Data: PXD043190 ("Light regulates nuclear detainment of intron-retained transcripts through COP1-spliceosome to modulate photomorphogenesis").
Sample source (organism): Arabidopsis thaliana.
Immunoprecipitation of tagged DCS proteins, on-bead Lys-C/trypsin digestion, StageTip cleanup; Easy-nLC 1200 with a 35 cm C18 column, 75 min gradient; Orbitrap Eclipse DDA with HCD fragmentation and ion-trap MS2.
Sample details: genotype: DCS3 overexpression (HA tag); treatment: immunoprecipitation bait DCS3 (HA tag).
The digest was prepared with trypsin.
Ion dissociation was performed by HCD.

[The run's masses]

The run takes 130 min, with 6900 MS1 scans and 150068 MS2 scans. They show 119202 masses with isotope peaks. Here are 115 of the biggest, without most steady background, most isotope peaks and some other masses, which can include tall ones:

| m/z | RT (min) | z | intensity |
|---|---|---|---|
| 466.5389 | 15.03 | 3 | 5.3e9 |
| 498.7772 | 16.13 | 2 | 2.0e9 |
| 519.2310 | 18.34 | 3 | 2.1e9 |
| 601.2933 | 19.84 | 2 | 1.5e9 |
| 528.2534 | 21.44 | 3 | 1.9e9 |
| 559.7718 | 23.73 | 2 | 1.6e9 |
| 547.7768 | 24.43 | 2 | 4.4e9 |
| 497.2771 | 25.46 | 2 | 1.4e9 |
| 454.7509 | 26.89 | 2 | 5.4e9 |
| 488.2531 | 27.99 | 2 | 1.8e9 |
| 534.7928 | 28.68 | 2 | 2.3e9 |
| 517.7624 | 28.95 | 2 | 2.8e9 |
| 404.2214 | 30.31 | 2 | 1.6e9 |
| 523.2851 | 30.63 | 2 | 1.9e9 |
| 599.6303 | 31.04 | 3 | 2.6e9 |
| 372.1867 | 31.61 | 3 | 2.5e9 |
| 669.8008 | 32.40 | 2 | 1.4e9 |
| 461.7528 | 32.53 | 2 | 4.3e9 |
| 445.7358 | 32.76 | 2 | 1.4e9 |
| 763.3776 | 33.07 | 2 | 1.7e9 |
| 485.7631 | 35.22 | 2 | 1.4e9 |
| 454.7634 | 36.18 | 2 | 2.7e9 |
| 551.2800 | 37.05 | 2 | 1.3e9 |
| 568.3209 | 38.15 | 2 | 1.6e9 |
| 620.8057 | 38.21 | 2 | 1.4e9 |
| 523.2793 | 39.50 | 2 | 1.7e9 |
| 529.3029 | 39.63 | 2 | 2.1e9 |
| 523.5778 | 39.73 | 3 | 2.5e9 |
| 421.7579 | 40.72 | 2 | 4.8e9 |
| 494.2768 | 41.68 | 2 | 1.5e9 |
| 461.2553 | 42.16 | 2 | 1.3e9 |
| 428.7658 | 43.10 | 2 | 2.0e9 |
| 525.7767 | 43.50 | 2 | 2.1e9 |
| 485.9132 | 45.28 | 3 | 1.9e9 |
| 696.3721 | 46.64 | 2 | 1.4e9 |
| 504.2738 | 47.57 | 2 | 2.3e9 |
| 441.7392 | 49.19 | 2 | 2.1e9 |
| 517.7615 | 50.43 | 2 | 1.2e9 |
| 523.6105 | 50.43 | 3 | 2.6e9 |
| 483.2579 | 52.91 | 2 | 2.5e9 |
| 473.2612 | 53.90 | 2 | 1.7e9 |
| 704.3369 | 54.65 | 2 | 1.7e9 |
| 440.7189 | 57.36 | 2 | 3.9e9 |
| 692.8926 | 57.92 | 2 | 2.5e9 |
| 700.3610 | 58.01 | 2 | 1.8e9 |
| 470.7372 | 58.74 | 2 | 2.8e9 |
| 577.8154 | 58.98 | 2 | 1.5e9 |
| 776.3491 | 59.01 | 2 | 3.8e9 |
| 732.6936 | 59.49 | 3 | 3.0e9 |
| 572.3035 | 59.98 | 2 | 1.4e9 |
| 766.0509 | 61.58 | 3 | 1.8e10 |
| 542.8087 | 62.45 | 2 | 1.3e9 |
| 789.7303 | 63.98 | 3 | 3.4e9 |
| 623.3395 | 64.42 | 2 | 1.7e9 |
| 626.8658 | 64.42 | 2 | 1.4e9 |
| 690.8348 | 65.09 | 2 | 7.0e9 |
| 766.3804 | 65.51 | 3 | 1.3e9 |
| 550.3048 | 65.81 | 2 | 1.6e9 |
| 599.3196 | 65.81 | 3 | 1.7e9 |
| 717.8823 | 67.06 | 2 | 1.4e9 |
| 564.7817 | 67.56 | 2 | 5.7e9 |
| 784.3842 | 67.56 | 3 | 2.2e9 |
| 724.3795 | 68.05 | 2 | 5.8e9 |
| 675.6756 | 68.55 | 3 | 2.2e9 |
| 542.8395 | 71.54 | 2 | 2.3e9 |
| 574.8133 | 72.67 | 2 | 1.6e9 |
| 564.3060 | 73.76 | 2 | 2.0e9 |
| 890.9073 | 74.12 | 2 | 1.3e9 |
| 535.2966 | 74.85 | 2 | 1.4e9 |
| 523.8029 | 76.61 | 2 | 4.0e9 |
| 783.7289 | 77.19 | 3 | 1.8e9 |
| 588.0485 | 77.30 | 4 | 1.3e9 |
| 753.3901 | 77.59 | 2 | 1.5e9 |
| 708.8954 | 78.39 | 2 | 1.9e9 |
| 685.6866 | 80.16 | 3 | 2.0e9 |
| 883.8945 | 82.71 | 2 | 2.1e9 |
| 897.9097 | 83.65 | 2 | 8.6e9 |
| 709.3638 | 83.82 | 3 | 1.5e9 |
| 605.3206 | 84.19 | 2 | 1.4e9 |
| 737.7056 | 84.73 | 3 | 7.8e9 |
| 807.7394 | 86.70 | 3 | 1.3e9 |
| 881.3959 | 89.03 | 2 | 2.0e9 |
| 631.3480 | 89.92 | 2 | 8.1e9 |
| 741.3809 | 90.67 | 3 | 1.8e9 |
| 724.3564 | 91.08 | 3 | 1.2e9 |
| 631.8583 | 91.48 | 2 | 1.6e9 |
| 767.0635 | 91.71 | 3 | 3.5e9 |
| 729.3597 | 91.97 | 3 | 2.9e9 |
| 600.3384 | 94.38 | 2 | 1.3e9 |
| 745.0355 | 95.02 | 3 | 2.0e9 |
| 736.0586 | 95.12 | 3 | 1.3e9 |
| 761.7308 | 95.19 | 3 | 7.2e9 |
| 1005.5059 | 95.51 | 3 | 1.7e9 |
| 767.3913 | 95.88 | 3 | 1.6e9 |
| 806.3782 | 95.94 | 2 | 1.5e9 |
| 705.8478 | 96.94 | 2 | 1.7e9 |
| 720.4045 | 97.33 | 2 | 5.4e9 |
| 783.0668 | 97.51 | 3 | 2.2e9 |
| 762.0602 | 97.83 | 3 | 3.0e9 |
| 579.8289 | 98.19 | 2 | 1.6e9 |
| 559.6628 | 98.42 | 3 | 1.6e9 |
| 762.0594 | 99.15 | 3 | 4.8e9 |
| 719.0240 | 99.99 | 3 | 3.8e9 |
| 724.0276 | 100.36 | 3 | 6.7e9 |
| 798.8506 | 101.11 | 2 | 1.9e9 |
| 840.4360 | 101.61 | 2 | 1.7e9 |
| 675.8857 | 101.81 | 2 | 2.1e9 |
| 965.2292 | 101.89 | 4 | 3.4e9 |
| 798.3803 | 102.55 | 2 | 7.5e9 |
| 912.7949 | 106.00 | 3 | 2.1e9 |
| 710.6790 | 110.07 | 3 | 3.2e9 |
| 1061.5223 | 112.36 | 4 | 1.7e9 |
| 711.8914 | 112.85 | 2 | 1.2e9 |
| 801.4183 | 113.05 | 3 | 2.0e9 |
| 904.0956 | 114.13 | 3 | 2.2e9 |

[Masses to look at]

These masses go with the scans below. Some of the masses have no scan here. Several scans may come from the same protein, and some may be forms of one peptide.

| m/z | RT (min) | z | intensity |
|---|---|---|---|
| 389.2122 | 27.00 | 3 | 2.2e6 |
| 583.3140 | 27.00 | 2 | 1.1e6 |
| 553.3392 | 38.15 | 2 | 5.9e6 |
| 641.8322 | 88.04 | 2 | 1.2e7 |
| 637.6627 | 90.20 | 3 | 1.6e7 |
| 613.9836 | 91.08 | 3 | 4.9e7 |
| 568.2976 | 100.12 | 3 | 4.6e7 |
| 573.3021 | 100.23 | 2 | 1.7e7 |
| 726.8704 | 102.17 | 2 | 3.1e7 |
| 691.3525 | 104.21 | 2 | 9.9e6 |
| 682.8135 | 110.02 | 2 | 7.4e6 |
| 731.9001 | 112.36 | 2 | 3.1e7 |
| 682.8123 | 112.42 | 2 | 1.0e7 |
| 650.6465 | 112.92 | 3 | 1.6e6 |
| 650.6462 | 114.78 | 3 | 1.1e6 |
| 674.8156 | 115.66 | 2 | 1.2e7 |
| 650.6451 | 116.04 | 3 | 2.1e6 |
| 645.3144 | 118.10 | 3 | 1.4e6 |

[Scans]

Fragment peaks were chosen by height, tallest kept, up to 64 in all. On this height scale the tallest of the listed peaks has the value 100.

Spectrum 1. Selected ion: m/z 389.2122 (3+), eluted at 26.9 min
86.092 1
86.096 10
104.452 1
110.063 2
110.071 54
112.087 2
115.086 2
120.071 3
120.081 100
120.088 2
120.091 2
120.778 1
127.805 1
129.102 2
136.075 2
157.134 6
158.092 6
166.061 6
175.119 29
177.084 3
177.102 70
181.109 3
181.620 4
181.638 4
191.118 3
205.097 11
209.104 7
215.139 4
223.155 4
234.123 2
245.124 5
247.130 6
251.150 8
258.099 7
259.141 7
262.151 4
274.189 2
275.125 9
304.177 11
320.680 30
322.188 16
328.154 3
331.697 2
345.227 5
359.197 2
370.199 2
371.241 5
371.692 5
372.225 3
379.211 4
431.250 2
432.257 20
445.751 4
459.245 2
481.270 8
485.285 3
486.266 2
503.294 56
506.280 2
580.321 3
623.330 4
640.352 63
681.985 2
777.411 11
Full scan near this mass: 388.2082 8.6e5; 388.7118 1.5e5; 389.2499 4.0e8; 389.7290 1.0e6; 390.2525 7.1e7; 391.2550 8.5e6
Ions assigned:
120.081 imm. F
177.102 a2
640.352 y6
503.294 y5
110.071 imm. H
320.680 y6++
175.119 y1
432.257 y4
322.188 int. AIH
205.097 b2
777.411 y7
86.096 imm. L/I
275.125 int. HH
481.270 y9++
251.150 int. IH
209.104 int. HA
247.130 int. HH-CO
158.092 y1-NH3
245.124 y2-NH3
379.211 int. HAGL
623.330 y6-NH3
262.151 y2
445.751 y8++
223.155 int. IH-CO
485.285 y5-H2O
181.109 int. HA-CO
459.245 int. AIHH
112.087 imm. R-NH3
486.266 y5-NH3
Peptide candidates:
#1 GFAIHHAGLSR - firm, 99%

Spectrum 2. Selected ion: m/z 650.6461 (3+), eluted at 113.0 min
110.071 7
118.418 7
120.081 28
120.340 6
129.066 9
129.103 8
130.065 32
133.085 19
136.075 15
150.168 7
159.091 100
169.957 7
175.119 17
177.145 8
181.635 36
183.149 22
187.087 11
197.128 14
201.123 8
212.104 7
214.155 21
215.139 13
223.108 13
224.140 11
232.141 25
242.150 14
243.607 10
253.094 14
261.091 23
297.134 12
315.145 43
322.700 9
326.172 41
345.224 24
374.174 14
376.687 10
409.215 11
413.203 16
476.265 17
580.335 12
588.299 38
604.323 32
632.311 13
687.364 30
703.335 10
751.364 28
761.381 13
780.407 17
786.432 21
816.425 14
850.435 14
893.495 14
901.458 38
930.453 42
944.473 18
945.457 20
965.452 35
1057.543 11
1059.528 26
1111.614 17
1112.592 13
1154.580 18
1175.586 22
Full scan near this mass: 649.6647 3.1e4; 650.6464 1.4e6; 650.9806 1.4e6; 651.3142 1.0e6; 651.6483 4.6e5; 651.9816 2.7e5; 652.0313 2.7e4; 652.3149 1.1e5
Ions assigned:
159.091 imm. W
315.145 b3
326.172 int. PLD
588.299 y10++
901.458 y8-CH4SO
965.452 y8
604.323 y5
687.364 y6-CH4SO
751.364 y6
232.141 y2
345.224 y3
1175.586 y10
786.432 y7-CH4SO
476.265 y4
175.119 y1
413.203 int. SPLD
850.435 y7
374.174 int. MEL
297.134 b3-H2O
129.066 b2
Peptide candidates:
#1 GAWMELSPLDVM(+15.99)QMLGR - firm, 99%

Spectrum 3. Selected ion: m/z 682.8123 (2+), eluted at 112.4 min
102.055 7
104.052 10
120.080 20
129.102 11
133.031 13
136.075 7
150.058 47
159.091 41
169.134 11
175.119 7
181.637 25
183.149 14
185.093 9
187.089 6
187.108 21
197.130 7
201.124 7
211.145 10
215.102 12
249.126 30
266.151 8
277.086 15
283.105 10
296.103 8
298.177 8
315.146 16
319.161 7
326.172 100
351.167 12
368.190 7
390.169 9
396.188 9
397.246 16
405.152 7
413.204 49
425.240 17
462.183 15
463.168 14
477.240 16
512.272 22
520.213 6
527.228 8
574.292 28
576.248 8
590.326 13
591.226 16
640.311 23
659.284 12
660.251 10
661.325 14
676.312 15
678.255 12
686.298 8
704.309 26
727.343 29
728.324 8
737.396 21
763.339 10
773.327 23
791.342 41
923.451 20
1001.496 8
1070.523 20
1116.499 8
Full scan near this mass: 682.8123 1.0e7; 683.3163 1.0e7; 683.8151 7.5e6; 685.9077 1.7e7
Ions assigned:
326.172 int. PLD
413.204 int. SPLD
150.058 y1
791.342 b7
159.091 imm. W
249.126 y2
727.343 b7-CH4SO
574.292 y5
704.309 b6
640.311 b6-CH4SO
773.327 b7-H2O
425.240 int. PLDV
477.240 y4
591.226 b5
315.146 b3
462.183 b4
676.312 a6
661.325 y6
463.168 int. WM(+15.99)E
104.052 imm. M
390.169 int. M(+15.99)EL
527.228 b5-CH4SO
686.298 b6-H2O
576.248 int. WM(+15.99)EL
1116.499 b10
298.177 int. LSP
102.055 imm. E
Peptide candidates:
#1 GAWM(+15.99)ELSPLDVM - firm, 98%

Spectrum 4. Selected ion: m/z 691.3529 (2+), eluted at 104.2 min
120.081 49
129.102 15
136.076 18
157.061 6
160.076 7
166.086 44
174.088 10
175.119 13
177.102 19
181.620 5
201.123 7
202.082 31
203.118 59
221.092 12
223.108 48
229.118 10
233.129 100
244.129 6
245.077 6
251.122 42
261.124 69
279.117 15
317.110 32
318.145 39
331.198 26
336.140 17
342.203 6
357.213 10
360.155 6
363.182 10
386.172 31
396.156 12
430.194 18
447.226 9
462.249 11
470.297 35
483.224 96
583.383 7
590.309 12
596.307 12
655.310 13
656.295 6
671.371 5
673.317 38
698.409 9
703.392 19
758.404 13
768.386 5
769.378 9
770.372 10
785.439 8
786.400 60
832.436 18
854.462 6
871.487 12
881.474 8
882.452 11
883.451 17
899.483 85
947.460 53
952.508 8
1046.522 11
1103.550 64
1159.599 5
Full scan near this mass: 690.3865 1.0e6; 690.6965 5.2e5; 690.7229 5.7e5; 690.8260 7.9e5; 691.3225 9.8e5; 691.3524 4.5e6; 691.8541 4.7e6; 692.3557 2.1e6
Ions assigned:
233.129 int. PY-CO
483.224 y4
899.483 b8
261.124 int. PY
786.400 b7
120.081 imm. F
223.108 y2
166.086 y1
318.145 int. PYG
673.317 b6
470.297 int. LKDI
317.110 b3
202.082 b2
386.172 y3
430.194 b4
136.076 imm. Y
655.310 b6-H2O
758.404 a7
596.307 y5
871.487 a8
221.092 int. YG
882.452 b8-NH3
229.118 int. DL
357.213 int. DLK
174.088 a2
769.378 b7-NH3
881.474 b8-H2O
952.508 y8
201.123 int. DL-CO
244.129 int. KD
342.203 int. DIL
656.295 b6-NH3
768.386 b7-H2O
1159.599 b10
Peptide candidates:
#1 NSDLKDILPYGF - firm, 99%

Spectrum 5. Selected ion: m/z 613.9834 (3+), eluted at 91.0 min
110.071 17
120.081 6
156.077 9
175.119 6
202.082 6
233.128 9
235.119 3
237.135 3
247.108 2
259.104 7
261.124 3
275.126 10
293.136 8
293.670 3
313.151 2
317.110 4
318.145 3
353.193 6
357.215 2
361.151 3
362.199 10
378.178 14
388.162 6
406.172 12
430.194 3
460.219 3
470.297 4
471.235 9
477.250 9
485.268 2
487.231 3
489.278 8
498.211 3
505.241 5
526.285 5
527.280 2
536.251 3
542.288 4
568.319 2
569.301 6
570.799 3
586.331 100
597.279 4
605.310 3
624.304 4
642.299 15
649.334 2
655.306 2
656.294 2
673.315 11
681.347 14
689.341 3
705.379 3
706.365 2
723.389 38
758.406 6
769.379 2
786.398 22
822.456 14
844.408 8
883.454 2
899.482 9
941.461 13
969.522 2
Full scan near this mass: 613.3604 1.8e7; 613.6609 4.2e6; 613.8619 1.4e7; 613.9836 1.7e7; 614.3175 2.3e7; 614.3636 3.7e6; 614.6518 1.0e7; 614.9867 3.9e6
Relative to scan 4, the neutral mass is about 458.24 Da heavier. The peaks in common include that scan's b2, b3, b4, b6, b7 and b8. Shifted by that mass: scan 4's y2 to 681.347 (y6 here), y3 to 844.408 (y7 here), y4 to 941.461 (y8 here).
Ions assigned:
786.398 b7
110.071 imm. H
681.347 y6
941.461 y8
673.315 b6
275.126 y2-H2O
471.235 y8++
899.482 b8
156.077 y1
844.408 y7
293.136 y2
758.406 a7
202.082 b2
120.081 imm. F
470.297 int. LKDI
317.110 b3
536.251 int. PYGFA
318.145 int. PYG
430.194 b4
769.379 b7-NH3
655.306 b6-H2O
357.215 int. DLK
656.294 b6-NH3
649.334 int. PYGFAI
Peptide candidates:
#1 NSDLKDILPYGFAIHH - firm, 99%

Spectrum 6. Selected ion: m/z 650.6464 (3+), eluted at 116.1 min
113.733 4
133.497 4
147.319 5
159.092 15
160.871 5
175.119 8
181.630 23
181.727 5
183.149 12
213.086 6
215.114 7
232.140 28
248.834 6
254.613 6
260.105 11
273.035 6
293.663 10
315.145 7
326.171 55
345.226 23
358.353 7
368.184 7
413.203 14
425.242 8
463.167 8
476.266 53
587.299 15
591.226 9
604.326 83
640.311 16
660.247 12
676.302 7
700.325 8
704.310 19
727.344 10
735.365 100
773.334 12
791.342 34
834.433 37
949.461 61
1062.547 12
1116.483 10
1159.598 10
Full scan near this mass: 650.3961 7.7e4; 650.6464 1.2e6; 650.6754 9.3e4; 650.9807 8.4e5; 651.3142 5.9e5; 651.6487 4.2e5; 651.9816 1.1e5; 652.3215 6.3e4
Same precursor as scan 2, but 3 min later. A modification may sit on another residue here, which would move the fragments between the two sites. Shared peaks include scan 2's b3, y1, y2, y3, y4 and y5.
Ions assigned:
735.365 y6
604.326 y5
949.461 y8
326.171 int. PLD
476.266 y4
834.433 y7
791.342 b7
232.140 y2
345.226 y3
704.310 b6
640.311 b6-CH4SO
159.092 imm. W
587.299 y5-NH3
413.203 int. SPLD
773.334 b7-H2O
1062.547 y9
260.105 int. MQ
727.344 b7-CH4SO
1159.598 y10
591.226 b5
425.242 int. PLDV
463.167 int. WM(+15.99)E
175.119 y1
215.114 y2-NH3
368.184 y6++
315.145 b3
Peptide candidates:
#1 GAWM(+15.99)ELSPLDVMQMLGR - firm, 99%

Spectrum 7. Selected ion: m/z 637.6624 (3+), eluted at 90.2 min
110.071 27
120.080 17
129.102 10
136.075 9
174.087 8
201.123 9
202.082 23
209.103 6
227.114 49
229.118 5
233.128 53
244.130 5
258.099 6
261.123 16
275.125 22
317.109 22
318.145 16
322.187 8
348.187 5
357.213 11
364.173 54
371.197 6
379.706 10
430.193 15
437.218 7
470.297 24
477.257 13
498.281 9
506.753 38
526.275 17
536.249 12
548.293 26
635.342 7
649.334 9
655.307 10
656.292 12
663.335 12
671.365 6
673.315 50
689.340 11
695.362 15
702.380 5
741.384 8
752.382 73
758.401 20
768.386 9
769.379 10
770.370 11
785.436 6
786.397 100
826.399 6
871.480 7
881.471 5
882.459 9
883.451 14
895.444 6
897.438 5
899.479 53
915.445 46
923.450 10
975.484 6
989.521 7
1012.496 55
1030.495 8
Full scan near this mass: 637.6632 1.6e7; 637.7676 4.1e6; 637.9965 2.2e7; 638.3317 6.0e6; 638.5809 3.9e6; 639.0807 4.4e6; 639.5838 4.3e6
Relative to scan 5, the neutral mass is about 71.04 Da heavier. Shared peaks include that scan's b2, b3, b4, b6, b7 and b8. Moved by the same mass: that scan's y1 to 227.114 (y2 here), y2 to 364.173 (y3 here), y6 to 752.382 (y7 here), y7 to 915.445 (y8 here), y8 to 1012.496 (y9 here).
Ions assigned:
786.397 b7
752.382 y7
1012.496 y9
364.173 y3
233.128 int. PY-CO
899.479 b8
673.315 b6
227.114 y2
915.445 y8
506.753 y9++
110.071 imm. H
548.293 y5
470.297 int. LKDI
202.082 b2
317.109 b3
275.125 int. HH
758.401 a7
120.080 imm. F
318.145 int. PYG
261.123 int. PY
430.193 b4
695.362 y6
477.257 y4
656.292 b6-NH3
536.249 int. PYGFA
357.213 int. DLK
769.379 b7-NH3
655.307 b6-H2O
201.123 int. DL-CO
136.075 imm. Y
768.386 b7-H2O
882.459 b8-NH3
649.334 int. PYGFAI
322.187 int. AIH
174.087 a2
209.103 y2-H2O
244.130 int. KD
881.471 b8-H2O
348.187 y6++
229.118 int. DL
Peptide candidates:
#1 NSDLKDILPYGFAIHHA - firm, 99%

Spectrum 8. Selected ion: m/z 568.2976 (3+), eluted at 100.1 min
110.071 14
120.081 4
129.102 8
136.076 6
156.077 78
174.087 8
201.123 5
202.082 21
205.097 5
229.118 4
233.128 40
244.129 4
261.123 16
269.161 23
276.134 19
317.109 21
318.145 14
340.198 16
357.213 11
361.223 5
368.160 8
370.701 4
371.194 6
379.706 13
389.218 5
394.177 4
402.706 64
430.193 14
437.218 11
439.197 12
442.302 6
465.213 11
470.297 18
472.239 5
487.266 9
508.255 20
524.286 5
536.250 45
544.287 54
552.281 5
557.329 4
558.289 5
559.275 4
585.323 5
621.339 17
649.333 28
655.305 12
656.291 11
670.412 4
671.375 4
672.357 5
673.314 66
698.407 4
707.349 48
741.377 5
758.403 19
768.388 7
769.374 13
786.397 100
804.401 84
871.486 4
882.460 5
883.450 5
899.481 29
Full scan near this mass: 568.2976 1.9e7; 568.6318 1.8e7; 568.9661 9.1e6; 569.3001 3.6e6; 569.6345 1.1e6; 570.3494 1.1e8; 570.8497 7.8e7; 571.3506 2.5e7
Against scan 5, the neutral mass is about 137.06 Da lighter. The peaks in common include scan 5's b2, b3, b4, b6, b7, b8 and y1. Shifted by that mass, divided by the ion's charge: scan 5's y6 to 544.287 (y5 here), y7 to 707.349 (y6 here), y8 to 804.401 (y7 here), y8++ to 402.706 (y7++ here).
Ions assigned:
786.397 b7
804.401 y7
156.077 y1
673.314 b6
402.706 y7++
544.287 y5
707.349 y6
536.250 int. PYGFA
233.128 int. PY-CO
899.481 b8
649.333 int. PYGFAI
269.161 y2
202.082 b2
317.109 b3
758.403 a7
276.134 int. GFA
470.297 int. LKDI
261.123 int. PY
340.198 y3
430.193 b4
318.145 int. PYG
110.071 imm. H
769.374 b7-NH3
439.197 int. YGFA
655.305 b6-H2O
357.213 int. DLK
465.213 int. PYGF
656.291 b6-NH3
487.266 y4
368.160 int. YGF
174.087 a2
768.388 b7-H2O
136.076 imm. Y
389.218 int. GFAI
201.123 int. DL-CO
558.289 b5
472.239 int. DLKD
882.460 b8-NH3
205.097 int. GF
229.118 int. DL
871.486 a8
120.081 imm. F
244.129 int. KD
Peptide candidates:
#1 NSDLKDILPYGFAIH - firm, 99%

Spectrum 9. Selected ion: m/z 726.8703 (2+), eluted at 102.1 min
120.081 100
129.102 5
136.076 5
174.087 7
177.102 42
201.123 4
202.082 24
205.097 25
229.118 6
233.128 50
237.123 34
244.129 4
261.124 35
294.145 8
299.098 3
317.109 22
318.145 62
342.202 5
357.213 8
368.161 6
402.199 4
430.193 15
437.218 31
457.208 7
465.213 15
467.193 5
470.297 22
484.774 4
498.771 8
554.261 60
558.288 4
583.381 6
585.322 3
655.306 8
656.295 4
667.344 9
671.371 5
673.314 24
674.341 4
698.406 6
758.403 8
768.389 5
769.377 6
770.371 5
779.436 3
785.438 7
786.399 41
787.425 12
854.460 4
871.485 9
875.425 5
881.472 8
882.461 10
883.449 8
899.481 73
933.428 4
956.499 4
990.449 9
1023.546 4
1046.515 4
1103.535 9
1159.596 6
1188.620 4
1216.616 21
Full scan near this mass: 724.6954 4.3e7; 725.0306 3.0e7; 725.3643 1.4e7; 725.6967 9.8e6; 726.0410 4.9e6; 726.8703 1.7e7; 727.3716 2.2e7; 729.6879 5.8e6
Compared with scan 4, this peptide measures about 71.03 Da heavier. Recurring here: that scan's b2, b3, b4, b6, b7, b8 and b10. Moved by the same mass: that scan's y1 to 237.123 (y2 here), y2 to 294.145 (y3 here), y3 to 457.208 (y4 here), y4 to 554.261 (y5 here), y5 to 667.344 (y6 here).
Ions assigned:
120.081 imm. F
899.481 b8
318.145 int. PYG
554.261 y5
233.128 int. PY-CO
177.102 int. GF-CO
786.399 b7
261.124 int. PY
237.123 y2
205.097 int. GF
673.314 b6
202.082 b2
317.109 b3
470.297 int. LKDI
1216.616 b11
465.213 int. PYGF
430.193 b4
882.461 b8-NH3
667.344 y6
871.485 a8
357.213 int. DLK
655.306 b6-H2O
498.771 b9++
294.145 y3
758.403 a7
881.472 b8-H2O
457.208 y4
174.087 a2
1159.596 b10
769.377 b7-NH3
229.118 int. DL
368.161 int. YGF
768.389 b7-H2O
342.202 int. DIL
136.076 imm. Y
1188.620 a11
558.288 b5
402.199 a4
656.295 b6-NH3
201.123 int. DL-CO
244.129 int. KD
1023.546 y9
299.098 b3-H2O
Peptide candidates:
#1 NSDLKDILPYGFA - firm, 99%

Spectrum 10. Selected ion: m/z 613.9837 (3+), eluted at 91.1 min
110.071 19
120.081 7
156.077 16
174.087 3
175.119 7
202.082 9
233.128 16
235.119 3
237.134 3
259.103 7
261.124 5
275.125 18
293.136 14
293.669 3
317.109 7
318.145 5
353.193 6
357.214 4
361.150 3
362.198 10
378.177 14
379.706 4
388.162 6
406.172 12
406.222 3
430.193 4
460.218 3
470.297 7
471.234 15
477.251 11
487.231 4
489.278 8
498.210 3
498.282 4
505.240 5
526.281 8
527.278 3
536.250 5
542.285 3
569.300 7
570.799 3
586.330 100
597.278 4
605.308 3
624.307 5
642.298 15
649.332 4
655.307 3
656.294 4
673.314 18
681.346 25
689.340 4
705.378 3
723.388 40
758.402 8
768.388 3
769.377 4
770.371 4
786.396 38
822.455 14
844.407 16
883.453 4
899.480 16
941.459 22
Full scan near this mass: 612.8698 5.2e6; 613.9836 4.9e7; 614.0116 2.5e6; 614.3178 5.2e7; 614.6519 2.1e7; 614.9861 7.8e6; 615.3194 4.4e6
Same precursor as scan 5 and at about the same time. The peaks in common include that scan's b7, b8, y1, y2, y6, y7, y8 and y8++.
Ions assigned:
786.396 b7
681.346 y6
941.459 y8
110.071 imm. H
673.314 b6
275.125 y2-H2O
899.480 b8
156.077 y1
844.407 y7
471.234 y8++
293.136 y2
477.251 y4
202.082 b2
758.402 a7
120.081 imm. F
317.109 b3
470.297 int. LKDI
536.250 int. PYGFA
318.145 int. PYG
649.332 int. PYGFAI
430.193 b4
769.377 b7-NH3
656.294 b6-NH3
357.214 int. DLK
406.222 y3
655.307 b6-H2O
174.087 a2
768.388 b7-H2O
Peptide candidates:
#1 NSDLKDILPYGFAIHH - firm, 99%

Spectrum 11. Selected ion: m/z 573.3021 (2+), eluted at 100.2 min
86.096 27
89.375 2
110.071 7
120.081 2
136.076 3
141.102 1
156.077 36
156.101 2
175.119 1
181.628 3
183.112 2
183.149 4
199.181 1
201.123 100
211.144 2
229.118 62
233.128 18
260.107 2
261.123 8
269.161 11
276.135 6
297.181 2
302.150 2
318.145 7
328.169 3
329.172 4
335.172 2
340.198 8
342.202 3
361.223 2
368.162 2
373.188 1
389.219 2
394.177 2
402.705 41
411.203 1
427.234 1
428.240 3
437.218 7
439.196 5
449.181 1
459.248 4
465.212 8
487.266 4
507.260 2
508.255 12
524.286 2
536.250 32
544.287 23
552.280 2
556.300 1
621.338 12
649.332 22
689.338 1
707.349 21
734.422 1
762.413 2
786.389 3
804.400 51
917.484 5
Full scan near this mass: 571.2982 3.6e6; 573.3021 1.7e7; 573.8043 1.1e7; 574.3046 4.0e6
Compared with scan 8, this peptide measures about 557.28 Da lighter. Shared peaks include that scan's y1, y2, y3, y4, y5, y6, y7 and y7++. Shifted by that mass: that scan's b7 to 229.118 (b2 here), b8 to 342.202 (b3 here).
Ions assigned:
201.123 a2
229.118 b2
804.400 y7
402.705 y7++
156.077 y1
536.250 int. PYGFA
86.096 imm. L/I
544.287 y5
649.332 int. PYGFAI
707.349 y6
233.128 int. PY-CO
269.161 y2
261.123 int. PY
465.212 int. PYGF
340.198 y3
318.145 int. PYG
110.071 imm. H
276.135 int. GFA
439.196 int. YGFA
917.484 y8
459.248 y8++
487.266 y4
183.149 int. LP-CO
136.076 imm. Y
342.202 b3
211.144 int. LP
389.219 int. GFAI
368.162 int. YGF
120.081 imm. F
Peptide candidates:
#1 DILPYGFAIH - firm, 99%

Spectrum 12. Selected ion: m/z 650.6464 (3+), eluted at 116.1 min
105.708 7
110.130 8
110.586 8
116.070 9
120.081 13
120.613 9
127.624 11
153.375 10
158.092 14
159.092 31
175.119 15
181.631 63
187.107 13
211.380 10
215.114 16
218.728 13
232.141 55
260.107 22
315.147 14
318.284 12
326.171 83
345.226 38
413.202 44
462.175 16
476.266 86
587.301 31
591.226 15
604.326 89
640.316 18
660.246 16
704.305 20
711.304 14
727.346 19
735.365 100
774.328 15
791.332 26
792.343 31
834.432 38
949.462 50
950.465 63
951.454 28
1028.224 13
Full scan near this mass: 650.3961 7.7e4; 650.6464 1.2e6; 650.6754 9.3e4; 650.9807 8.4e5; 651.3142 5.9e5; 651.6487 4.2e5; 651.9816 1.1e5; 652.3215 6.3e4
The same precursor as scan 6 and at about the same time. The peaks in common include scan 6's y1, y2, y3, y4, y5, y6, y7 and y8.
Ions assigned:
735.365 y6
604.326 y5
476.266 y4
326.171 int. PLD
232.141 y2
949.462 y8
413.202 int. SPLD
345.226 y3
834.432 y7
587.301 y5-NH3
159.092 imm. W
791.332 b7
260.107 int. MQ
704.305 b6
727.346 b7-CH4SO
462.175 b4
215.114 y2-NH3
591.226 b5
175.119 y1
158.092 y1-NH3
315.147 b3
Peptide candidates:
#1 GAWM(+15.99)ELSPLDVMQMLGR - firm, 99%

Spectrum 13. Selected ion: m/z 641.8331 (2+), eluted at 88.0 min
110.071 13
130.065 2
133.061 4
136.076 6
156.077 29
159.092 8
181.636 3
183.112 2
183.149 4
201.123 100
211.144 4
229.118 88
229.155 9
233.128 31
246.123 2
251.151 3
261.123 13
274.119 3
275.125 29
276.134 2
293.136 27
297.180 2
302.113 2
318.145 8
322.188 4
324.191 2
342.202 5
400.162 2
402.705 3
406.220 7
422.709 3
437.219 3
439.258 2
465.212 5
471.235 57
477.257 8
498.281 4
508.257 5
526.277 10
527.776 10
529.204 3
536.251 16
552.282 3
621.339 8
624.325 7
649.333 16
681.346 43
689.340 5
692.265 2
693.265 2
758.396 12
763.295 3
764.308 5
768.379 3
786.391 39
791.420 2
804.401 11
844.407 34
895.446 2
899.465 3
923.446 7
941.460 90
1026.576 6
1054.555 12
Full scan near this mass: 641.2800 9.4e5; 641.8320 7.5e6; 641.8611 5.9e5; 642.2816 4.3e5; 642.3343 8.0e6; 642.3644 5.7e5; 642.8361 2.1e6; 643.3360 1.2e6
Against scan 11, the neutral mass is about 137.06 Da heavier. Recurring here: scan 11's b2, b3 and y1. Moved by the same mass: that scan's y2 to 406.220 (y3 here), y3 to 477.257 (y4 here), y4 to 624.325 (y5 here), y5 to 681.346 (y6 here), y6 to 844.407 (y7 here).
Ions assigned:
201.123 a2
941.460 y8
229.118 b2
471.235 y8++
681.346 y6
844.407 y7
233.128 int. PY-CO
156.077 y1
275.125 y2-H2O
293.136 y2
649.333 int. PYGFAI
536.251 int. PYGFA
110.071 imm. H
261.123 int. PY
1054.555 y9
527.776 y9++
477.257 y4
318.145 int. PYG
406.220 y3
624.325 y5
136.076 imm. Y
342.202 b3
465.212 int. PYGF
322.188 int. AIH
211.144 int. LP
183.149 int. LP-CO
422.709 y7++
251.151 int. IH
276.134 int. GFA
324.191 b3-H2O
439.258 b4
Peptide candidates:
#1 DILPYGFAIHH - firm, 99%

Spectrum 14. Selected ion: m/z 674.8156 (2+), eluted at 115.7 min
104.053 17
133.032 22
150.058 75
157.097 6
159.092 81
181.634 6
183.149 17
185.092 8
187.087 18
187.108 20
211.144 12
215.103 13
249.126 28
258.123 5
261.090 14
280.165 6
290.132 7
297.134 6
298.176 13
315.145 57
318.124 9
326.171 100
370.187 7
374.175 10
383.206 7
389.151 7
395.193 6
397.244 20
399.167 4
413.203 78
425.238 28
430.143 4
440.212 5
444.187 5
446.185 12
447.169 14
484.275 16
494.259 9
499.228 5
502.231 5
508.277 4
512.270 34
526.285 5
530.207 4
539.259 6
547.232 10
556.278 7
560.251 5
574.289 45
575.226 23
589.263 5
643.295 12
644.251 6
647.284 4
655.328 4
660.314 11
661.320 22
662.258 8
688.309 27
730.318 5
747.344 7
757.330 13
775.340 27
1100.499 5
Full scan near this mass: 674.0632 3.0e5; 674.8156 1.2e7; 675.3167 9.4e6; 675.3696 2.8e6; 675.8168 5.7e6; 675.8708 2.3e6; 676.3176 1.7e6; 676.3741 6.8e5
Relative to scan 3, the neutral mass is about 15.99 Da lighter. Recurring here: scan 3's b3, y1, y2, y5 and y6. Moved by the same mass: scan 3's b4 to 446.185, b5 to 575.226, b6 to 688.309, b7 to 775.340, b10 to 1100.499.
Ions assigned:
326.171 int. PLD
159.092 imm. W
413.203 int. SPLD
150.058 y1
315.145 b3
574.289 y5
249.126 y2
425.238 int. PLDV
775.340 b7
688.309 b6
575.226 b5
661.320 y6
187.108 int. DV-CO
104.053 imm. M
183.149 int. PL-CO
261.090 int. ME
447.169 int. WME
215.103 int. DV
298.176 int. LSP
757.330 b7-H2O
446.185 b4
211.144 int. PL
660.314 a6
374.175 int. MEL
547.232 a5
318.124 int. WM
185.092 int. SP
290.132 int. WM-CO
747.344 a7
556.278 y5-H2O
280.165 int. LSP-H2O
157.097 int. SP-CO
297.134 b3-H2O
258.123 int. AW
560.251 int. WMEL
1100.499 b10
Peptide candidates:
#1 GAWMELSPLDVM - firm, 99%

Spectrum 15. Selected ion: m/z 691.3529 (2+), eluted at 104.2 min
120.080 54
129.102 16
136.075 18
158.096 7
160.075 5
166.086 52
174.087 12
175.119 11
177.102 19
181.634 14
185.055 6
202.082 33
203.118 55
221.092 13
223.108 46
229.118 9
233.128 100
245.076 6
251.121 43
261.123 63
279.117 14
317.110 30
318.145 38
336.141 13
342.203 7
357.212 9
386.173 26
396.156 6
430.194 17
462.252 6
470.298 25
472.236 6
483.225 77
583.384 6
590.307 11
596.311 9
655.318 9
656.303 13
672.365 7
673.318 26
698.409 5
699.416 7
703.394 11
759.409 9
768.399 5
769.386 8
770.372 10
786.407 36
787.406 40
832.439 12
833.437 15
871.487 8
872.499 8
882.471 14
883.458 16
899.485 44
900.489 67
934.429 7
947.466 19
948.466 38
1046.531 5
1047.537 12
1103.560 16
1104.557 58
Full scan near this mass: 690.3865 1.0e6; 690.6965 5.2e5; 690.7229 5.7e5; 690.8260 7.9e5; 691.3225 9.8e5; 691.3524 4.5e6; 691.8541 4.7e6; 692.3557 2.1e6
Same precursor as scan 4 and at about the same time. Recurring here: that scan's b6, b7, b8, y1, y2, y3, y4 and y5.
Ions assigned:
483.225 y4
120.080 imm. F
166.086 y1
223.108 y2
899.485 b8
318.145 int. PYG
786.407 b7
202.082 b2
317.110 b3
673.318 b6
386.173 y3
470.298 int. LKDI
136.075 imm. Y
430.194 b4
174.087 a2
596.311 y5
357.212 int. DLK
871.487 a8
342.203 int. DIL
185.055 b2-NH3
768.399 b7-H2O
Peptide candidates:
#1 NSDLKDILPYGF - firm, 99%

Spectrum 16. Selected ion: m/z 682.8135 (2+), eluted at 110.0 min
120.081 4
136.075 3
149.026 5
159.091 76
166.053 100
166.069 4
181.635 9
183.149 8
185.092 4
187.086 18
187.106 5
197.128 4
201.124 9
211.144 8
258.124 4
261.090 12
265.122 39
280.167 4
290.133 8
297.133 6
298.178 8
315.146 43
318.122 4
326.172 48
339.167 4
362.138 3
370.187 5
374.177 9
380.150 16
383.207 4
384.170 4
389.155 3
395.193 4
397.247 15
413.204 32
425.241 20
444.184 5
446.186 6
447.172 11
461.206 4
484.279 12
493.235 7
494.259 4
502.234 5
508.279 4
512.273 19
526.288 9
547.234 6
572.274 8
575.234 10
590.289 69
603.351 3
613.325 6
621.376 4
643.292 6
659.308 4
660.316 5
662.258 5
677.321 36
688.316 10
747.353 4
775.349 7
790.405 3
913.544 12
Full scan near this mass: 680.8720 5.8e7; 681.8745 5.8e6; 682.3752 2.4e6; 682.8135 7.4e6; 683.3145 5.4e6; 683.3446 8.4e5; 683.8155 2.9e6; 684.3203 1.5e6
Compared with scan 14, the neutral mass is about 16.00 Da heavier. Recurring here: that scan's b3, b4, b5, b6 and b7. Shifted by that mass: that scan's y1 to 166.053, y2 to 265.122, y5 to 590.289, y6 to 677.321.
Ions assigned:
166.053 y1
159.091 imm. W
590.289 y5
326.172 int. PLD
315.146 b3
265.122 y2
677.321 y6
413.204 int. SPLD
425.241 int. PLDV
380.150 y3
261.090 int. ME
447.172 int. WME
575.234 b5
688.316 b6
374.177 int. MEL
201.124 y2-CH4SO
526.288 y5-CH4SO
572.274 y5-H2O
211.144 int. PL
183.149 int. PL-CO
298.178 int. LSP
775.349 b7
493.235 y4
547.234 a5
613.325 y6-CH4SO
446.186 b4
297.133 b3-H2O
660.316 a6
185.092 int. SP
258.124 int. AW
747.353 a7
461.206 int. MELS
659.308 y6-H2O
280.167 int. LSP-H2O
362.138 y3-H2O
790.405 y7
Peptide candidates:
#1 GAWMELSPLDVM(+15.99) - firm, 99%

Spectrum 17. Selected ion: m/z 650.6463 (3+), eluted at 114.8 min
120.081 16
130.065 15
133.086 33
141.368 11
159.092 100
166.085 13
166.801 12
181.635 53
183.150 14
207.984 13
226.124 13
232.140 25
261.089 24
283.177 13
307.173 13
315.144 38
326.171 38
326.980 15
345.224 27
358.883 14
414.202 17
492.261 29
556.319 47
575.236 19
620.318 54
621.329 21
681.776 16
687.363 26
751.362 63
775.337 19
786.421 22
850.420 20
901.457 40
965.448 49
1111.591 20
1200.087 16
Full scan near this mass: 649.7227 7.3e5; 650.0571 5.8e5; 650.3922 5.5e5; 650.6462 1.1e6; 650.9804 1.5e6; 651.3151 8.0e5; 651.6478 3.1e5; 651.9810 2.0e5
The same precursor as scan 6. A modification may sit on another residue here, which would move the fragments between the two sites. Shared peaks include scan 6's b3, y2 and y3.
Ions assigned:
159.092 imm. W
751.362 y6
620.318 y5
965.448 y8
556.319 y5-CH4SO
901.457 y8-CH4SO
326.171 int. PLD
315.144 b3
492.261 y4
345.224 y3
687.363 y6-CH4SO
232.140 y2
261.089 int. ME
850.420 y7
1111.591 y10-CH4SO
775.337 b7
575.236 b5
Peptide candidates:
#1 GAWMELSPLDVMQM(+15.99)LGR - firm, 99%

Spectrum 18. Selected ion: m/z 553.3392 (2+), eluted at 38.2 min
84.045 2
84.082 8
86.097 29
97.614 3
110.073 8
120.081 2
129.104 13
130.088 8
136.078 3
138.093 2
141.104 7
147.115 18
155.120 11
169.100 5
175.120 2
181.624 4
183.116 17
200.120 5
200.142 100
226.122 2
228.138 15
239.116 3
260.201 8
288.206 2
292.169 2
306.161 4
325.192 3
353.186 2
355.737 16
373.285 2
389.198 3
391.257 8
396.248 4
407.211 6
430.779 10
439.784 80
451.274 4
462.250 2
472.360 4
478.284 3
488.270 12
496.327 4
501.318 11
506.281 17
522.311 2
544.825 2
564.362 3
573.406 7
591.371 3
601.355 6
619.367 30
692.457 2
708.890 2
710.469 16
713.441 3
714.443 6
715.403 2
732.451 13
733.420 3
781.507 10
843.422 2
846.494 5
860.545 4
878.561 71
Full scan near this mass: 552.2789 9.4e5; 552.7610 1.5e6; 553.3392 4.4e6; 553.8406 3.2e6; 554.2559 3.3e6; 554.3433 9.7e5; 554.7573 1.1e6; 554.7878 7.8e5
Ions assigned:
200.142 a2
439.784 y8++
878.561 y8
619.367 int. PAHTVI
86.097 imm. L/I
147.115 y1
506.281 int. PAHTV
710.469 y6
355.737 y6++
228.138 b2
129.104 y1-H2O
781.507 y7
430.779 y8-H2O++
110.073 imm. H
260.201 y2
130.088 y1-NH3
84.082 imm. K-NH3
391.257 y7++
573.406 y5
141.104 int. PA-CO
407.211 int. PAHT
169.100 int. PA
846.494 b8
860.545 y8-H2O
306.161 int. PAH
496.327 y9++
451.274 int. HTVI
472.360 y4
325.192 b3
239.116 int. HT
373.285 y3
692.457 y6-H2O
715.403 b7-H2O
Peptide candidates:
#1 NLPAHTVIIK - firm, 99%

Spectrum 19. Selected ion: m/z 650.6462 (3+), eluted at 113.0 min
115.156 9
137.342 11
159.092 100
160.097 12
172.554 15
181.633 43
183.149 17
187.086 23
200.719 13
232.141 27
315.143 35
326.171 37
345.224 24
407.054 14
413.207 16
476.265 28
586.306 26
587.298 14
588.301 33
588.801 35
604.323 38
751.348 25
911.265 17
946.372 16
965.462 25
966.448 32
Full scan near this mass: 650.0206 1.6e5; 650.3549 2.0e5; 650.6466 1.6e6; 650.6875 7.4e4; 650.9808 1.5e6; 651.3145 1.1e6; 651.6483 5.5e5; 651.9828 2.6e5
The same precursor as scan 2 and at about the same time. The peaks in common include that scan's b3, y2, y3, y4, y5, y6, y8 and y10++.
Ions assigned:
159.092 imm. W
604.323 y5
326.171 int. PLD
588.801 y10++ 13C
315.143 b3
588.301 y10++
476.265 y4
232.141 y2
751.348 y6
965.462 y8
345.224 y3
587.298 y5-NH3
160.097 imm. W 13C
Peptide candidates:
#1 GAWMELSPLDVM(+15.99)QMLGR - firm, 99%

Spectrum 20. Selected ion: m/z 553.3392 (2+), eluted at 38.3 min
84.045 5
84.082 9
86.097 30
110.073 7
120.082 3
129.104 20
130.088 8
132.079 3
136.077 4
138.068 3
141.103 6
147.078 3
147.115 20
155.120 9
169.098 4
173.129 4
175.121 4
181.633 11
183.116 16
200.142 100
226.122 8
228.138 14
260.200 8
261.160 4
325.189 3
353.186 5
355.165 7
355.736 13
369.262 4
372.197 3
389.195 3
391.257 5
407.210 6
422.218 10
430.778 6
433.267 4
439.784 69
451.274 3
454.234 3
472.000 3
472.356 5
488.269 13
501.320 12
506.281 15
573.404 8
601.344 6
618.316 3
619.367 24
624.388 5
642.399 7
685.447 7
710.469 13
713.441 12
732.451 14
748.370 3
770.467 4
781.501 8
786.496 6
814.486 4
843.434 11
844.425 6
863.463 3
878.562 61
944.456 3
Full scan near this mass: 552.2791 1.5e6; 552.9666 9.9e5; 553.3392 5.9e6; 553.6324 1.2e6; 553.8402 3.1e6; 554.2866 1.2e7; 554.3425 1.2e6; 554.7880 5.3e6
The same precursor as scan 18 and at about the same time. Shared peaks include that scan's y4, y5, y6, y6++, y7, y7++, y8 and y8++.
Ions assigned:
200.142 a2
439.784 y8++
878.562 y8
86.097 imm. L/I
619.367 int. PAHTVI
129.104 y1-H2O
147.115 y1
506.281 int. PAHTV
228.138 b2
355.736 y6++
710.469 y6
84.082 imm. K-NH3
781.501 y7
130.088 y1-NH3
573.404 y5
260.200 y2
110.073 imm. H
430.778 y8-H2O++
407.210 int. PAHT
141.103 int. PA-CO
391.257 y7++
472.356 y4
169.098 int. PA
325.189 b3
451.274 int. HTVI
Peptide candidates:
#1 NLPAHTVIIK - firm, 99%

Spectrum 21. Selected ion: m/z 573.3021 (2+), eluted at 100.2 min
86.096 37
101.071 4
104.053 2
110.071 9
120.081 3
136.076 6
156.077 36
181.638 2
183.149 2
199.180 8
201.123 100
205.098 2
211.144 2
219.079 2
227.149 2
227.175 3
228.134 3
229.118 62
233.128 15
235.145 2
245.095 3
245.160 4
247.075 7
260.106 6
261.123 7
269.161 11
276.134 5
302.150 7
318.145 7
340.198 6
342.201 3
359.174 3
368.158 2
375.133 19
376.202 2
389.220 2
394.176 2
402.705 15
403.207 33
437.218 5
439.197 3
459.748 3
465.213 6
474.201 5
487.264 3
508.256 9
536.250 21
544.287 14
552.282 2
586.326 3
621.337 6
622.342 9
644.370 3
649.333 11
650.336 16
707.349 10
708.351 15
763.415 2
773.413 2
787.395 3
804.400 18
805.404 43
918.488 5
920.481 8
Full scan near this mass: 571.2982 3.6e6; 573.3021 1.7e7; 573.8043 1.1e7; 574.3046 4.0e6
The same precursor as scan 11 and at about the same time. Recurring here: that scan's y1, y2, y3, y4, y5, y6, y7 and y7++.
Ions assigned:
201.123 a2
229.118 b2
86.096 imm. L/I
156.077 y1
536.250 int. PYGFA
804.400 y7
402.705 y7++
233.128 int. PY-CO
544.287 y5
649.333 int. PYGFAI
269.161 y2
707.349 y6
110.071 imm. H
199.180 int. IL-CO
261.123 int. PY
318.145 int. PYG
340.198 y3
136.076 imm. Y
465.213 int. PYGF
276.134 int. GFA
342.201 b3
120.081 imm. F
439.197 int. YGFA
487.264 y4
227.175 int. IL
183.149 int. LP-CO
211.144 int. LP
205.098 int. GF
389.220 int. GFAI
368.158 int. YGF
Peptide candidates:
#1 DILPYGFAIH - firm, 99%

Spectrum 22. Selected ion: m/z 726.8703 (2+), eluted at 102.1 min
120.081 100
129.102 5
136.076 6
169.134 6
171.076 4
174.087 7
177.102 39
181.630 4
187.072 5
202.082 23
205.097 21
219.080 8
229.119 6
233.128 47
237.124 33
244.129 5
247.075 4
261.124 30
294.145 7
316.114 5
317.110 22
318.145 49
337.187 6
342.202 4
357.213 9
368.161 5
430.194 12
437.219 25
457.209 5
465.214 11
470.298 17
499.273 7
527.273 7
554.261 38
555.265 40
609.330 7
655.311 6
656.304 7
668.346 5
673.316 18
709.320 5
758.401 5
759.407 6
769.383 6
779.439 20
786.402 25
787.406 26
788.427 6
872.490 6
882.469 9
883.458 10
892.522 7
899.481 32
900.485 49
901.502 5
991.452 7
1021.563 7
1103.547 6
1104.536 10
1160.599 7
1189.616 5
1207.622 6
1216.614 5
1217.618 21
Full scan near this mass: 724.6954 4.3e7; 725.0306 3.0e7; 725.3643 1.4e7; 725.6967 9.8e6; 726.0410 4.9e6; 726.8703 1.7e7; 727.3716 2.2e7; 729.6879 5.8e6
Same precursor as scan 9 and at about the same time. Shared peaks include that scan's b6, b7, b8, b11, y2, y3, y4 and y5.
Ions assigned:
120.081 imm. F
318.145 int. PYG
554.261 y5
237.124 y2
899.481 b8
786.402 b7
202.082 b2
317.110 b3
673.316 b6
470.298 int. LKDI
430.194 b4
465.214 int. PYGF
357.213 int. DLK
174.087 a2
294.145 y3
136.076 imm. Y
655.311 b6-H2O
758.401 a7
457.209 y4
368.161 int. YGF
1216.614 b11
342.202 int. DIL
Peptide candidates:
#1 NSDLKDILPYGFA - firm, 99%

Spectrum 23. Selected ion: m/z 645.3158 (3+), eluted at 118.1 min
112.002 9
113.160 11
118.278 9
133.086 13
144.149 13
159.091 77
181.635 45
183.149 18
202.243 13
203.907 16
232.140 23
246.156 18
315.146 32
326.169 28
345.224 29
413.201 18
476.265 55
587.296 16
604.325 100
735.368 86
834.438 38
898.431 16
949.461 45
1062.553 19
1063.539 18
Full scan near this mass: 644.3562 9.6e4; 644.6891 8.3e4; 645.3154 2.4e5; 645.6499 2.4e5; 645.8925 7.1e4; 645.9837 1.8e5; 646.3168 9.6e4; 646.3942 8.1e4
Against scan 2, this peptide measures about 15.99 Da lighter. Recurring here: that scan's b3, y2, y3, y4 and y5. Shifted by that mass: scan 2's y6 to 735.368, y7 to 834.438, y8 to 949.461.
Ions assigned:
604.325 y5
735.368 y6
159.091 imm. W
476.265 y4
949.461 y8
834.438 y7
315.146 b3
345.224 y3
326.169 int. PLD
232.140 y2
1062.553 y9
587.296 y5-NH3
Peptide candidates:
#1 GAWMELSPLDVMQMLGR - firm, 99%

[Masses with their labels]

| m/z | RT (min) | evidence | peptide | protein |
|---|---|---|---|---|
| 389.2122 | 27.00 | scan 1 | GFAIHHAGLSR | BRR2A |
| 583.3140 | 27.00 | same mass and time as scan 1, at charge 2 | GFAIHHAGLSR | BRR2A |
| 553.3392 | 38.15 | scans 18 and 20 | NLPAHTVIIK | BRR2A (or a close relative) |
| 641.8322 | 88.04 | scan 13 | DILPYGFAIHH | BRR2A |
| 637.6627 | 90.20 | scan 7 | NSDLKDILPYGFAIHHA | BRR2A |
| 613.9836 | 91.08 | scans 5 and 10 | NSDLKDILPYGFAIHH | BRR2A |
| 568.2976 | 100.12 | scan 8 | NSDLKDILPYGFAIH | BRR2A |
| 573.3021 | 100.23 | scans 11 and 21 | DILPYGFAIH | BRR2A |
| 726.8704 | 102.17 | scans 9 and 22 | NSDLKDILPYGFA | BRR2A |
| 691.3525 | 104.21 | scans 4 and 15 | NSDLKDILPYGF | BRR2A |
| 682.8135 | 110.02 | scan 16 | GAWMELSPLDVM(+15.99) | BRR2A |
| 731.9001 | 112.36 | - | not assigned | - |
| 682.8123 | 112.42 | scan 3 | GAWM(+15.99)ELSPLDVM | BRR2A |
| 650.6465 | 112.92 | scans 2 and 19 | GAWMELSPLDVM(+15.99)QMLGR | BRR2A |
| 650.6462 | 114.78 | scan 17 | GAWMELSPLDVMQM(+15.99)LGR | BRR2A |
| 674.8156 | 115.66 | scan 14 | GAWMELSPLDVM | BRR2A |
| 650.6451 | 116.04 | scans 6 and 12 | GAWM(+15.99)ELSPLDVMQMLGR | BRR2A |
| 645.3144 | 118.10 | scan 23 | GAWMELSPLDVMQMLGR | BRR2A |

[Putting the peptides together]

- Scans 1, 2, 3, 4, 5, 6, 7, 8, 9, 10, 11, 12, 13, 14, 15, 16, 17, 18, 19, 20, 21, 22 and 23: 11 peptides of DExH-box ATP-dependent RNA helicase DExH12 (BRR2A, Q9SYP1). These scans cover residues 795-815, 844-853 and 863-879 of its 2171 residues. 1 of the peptides could also come from a close relative.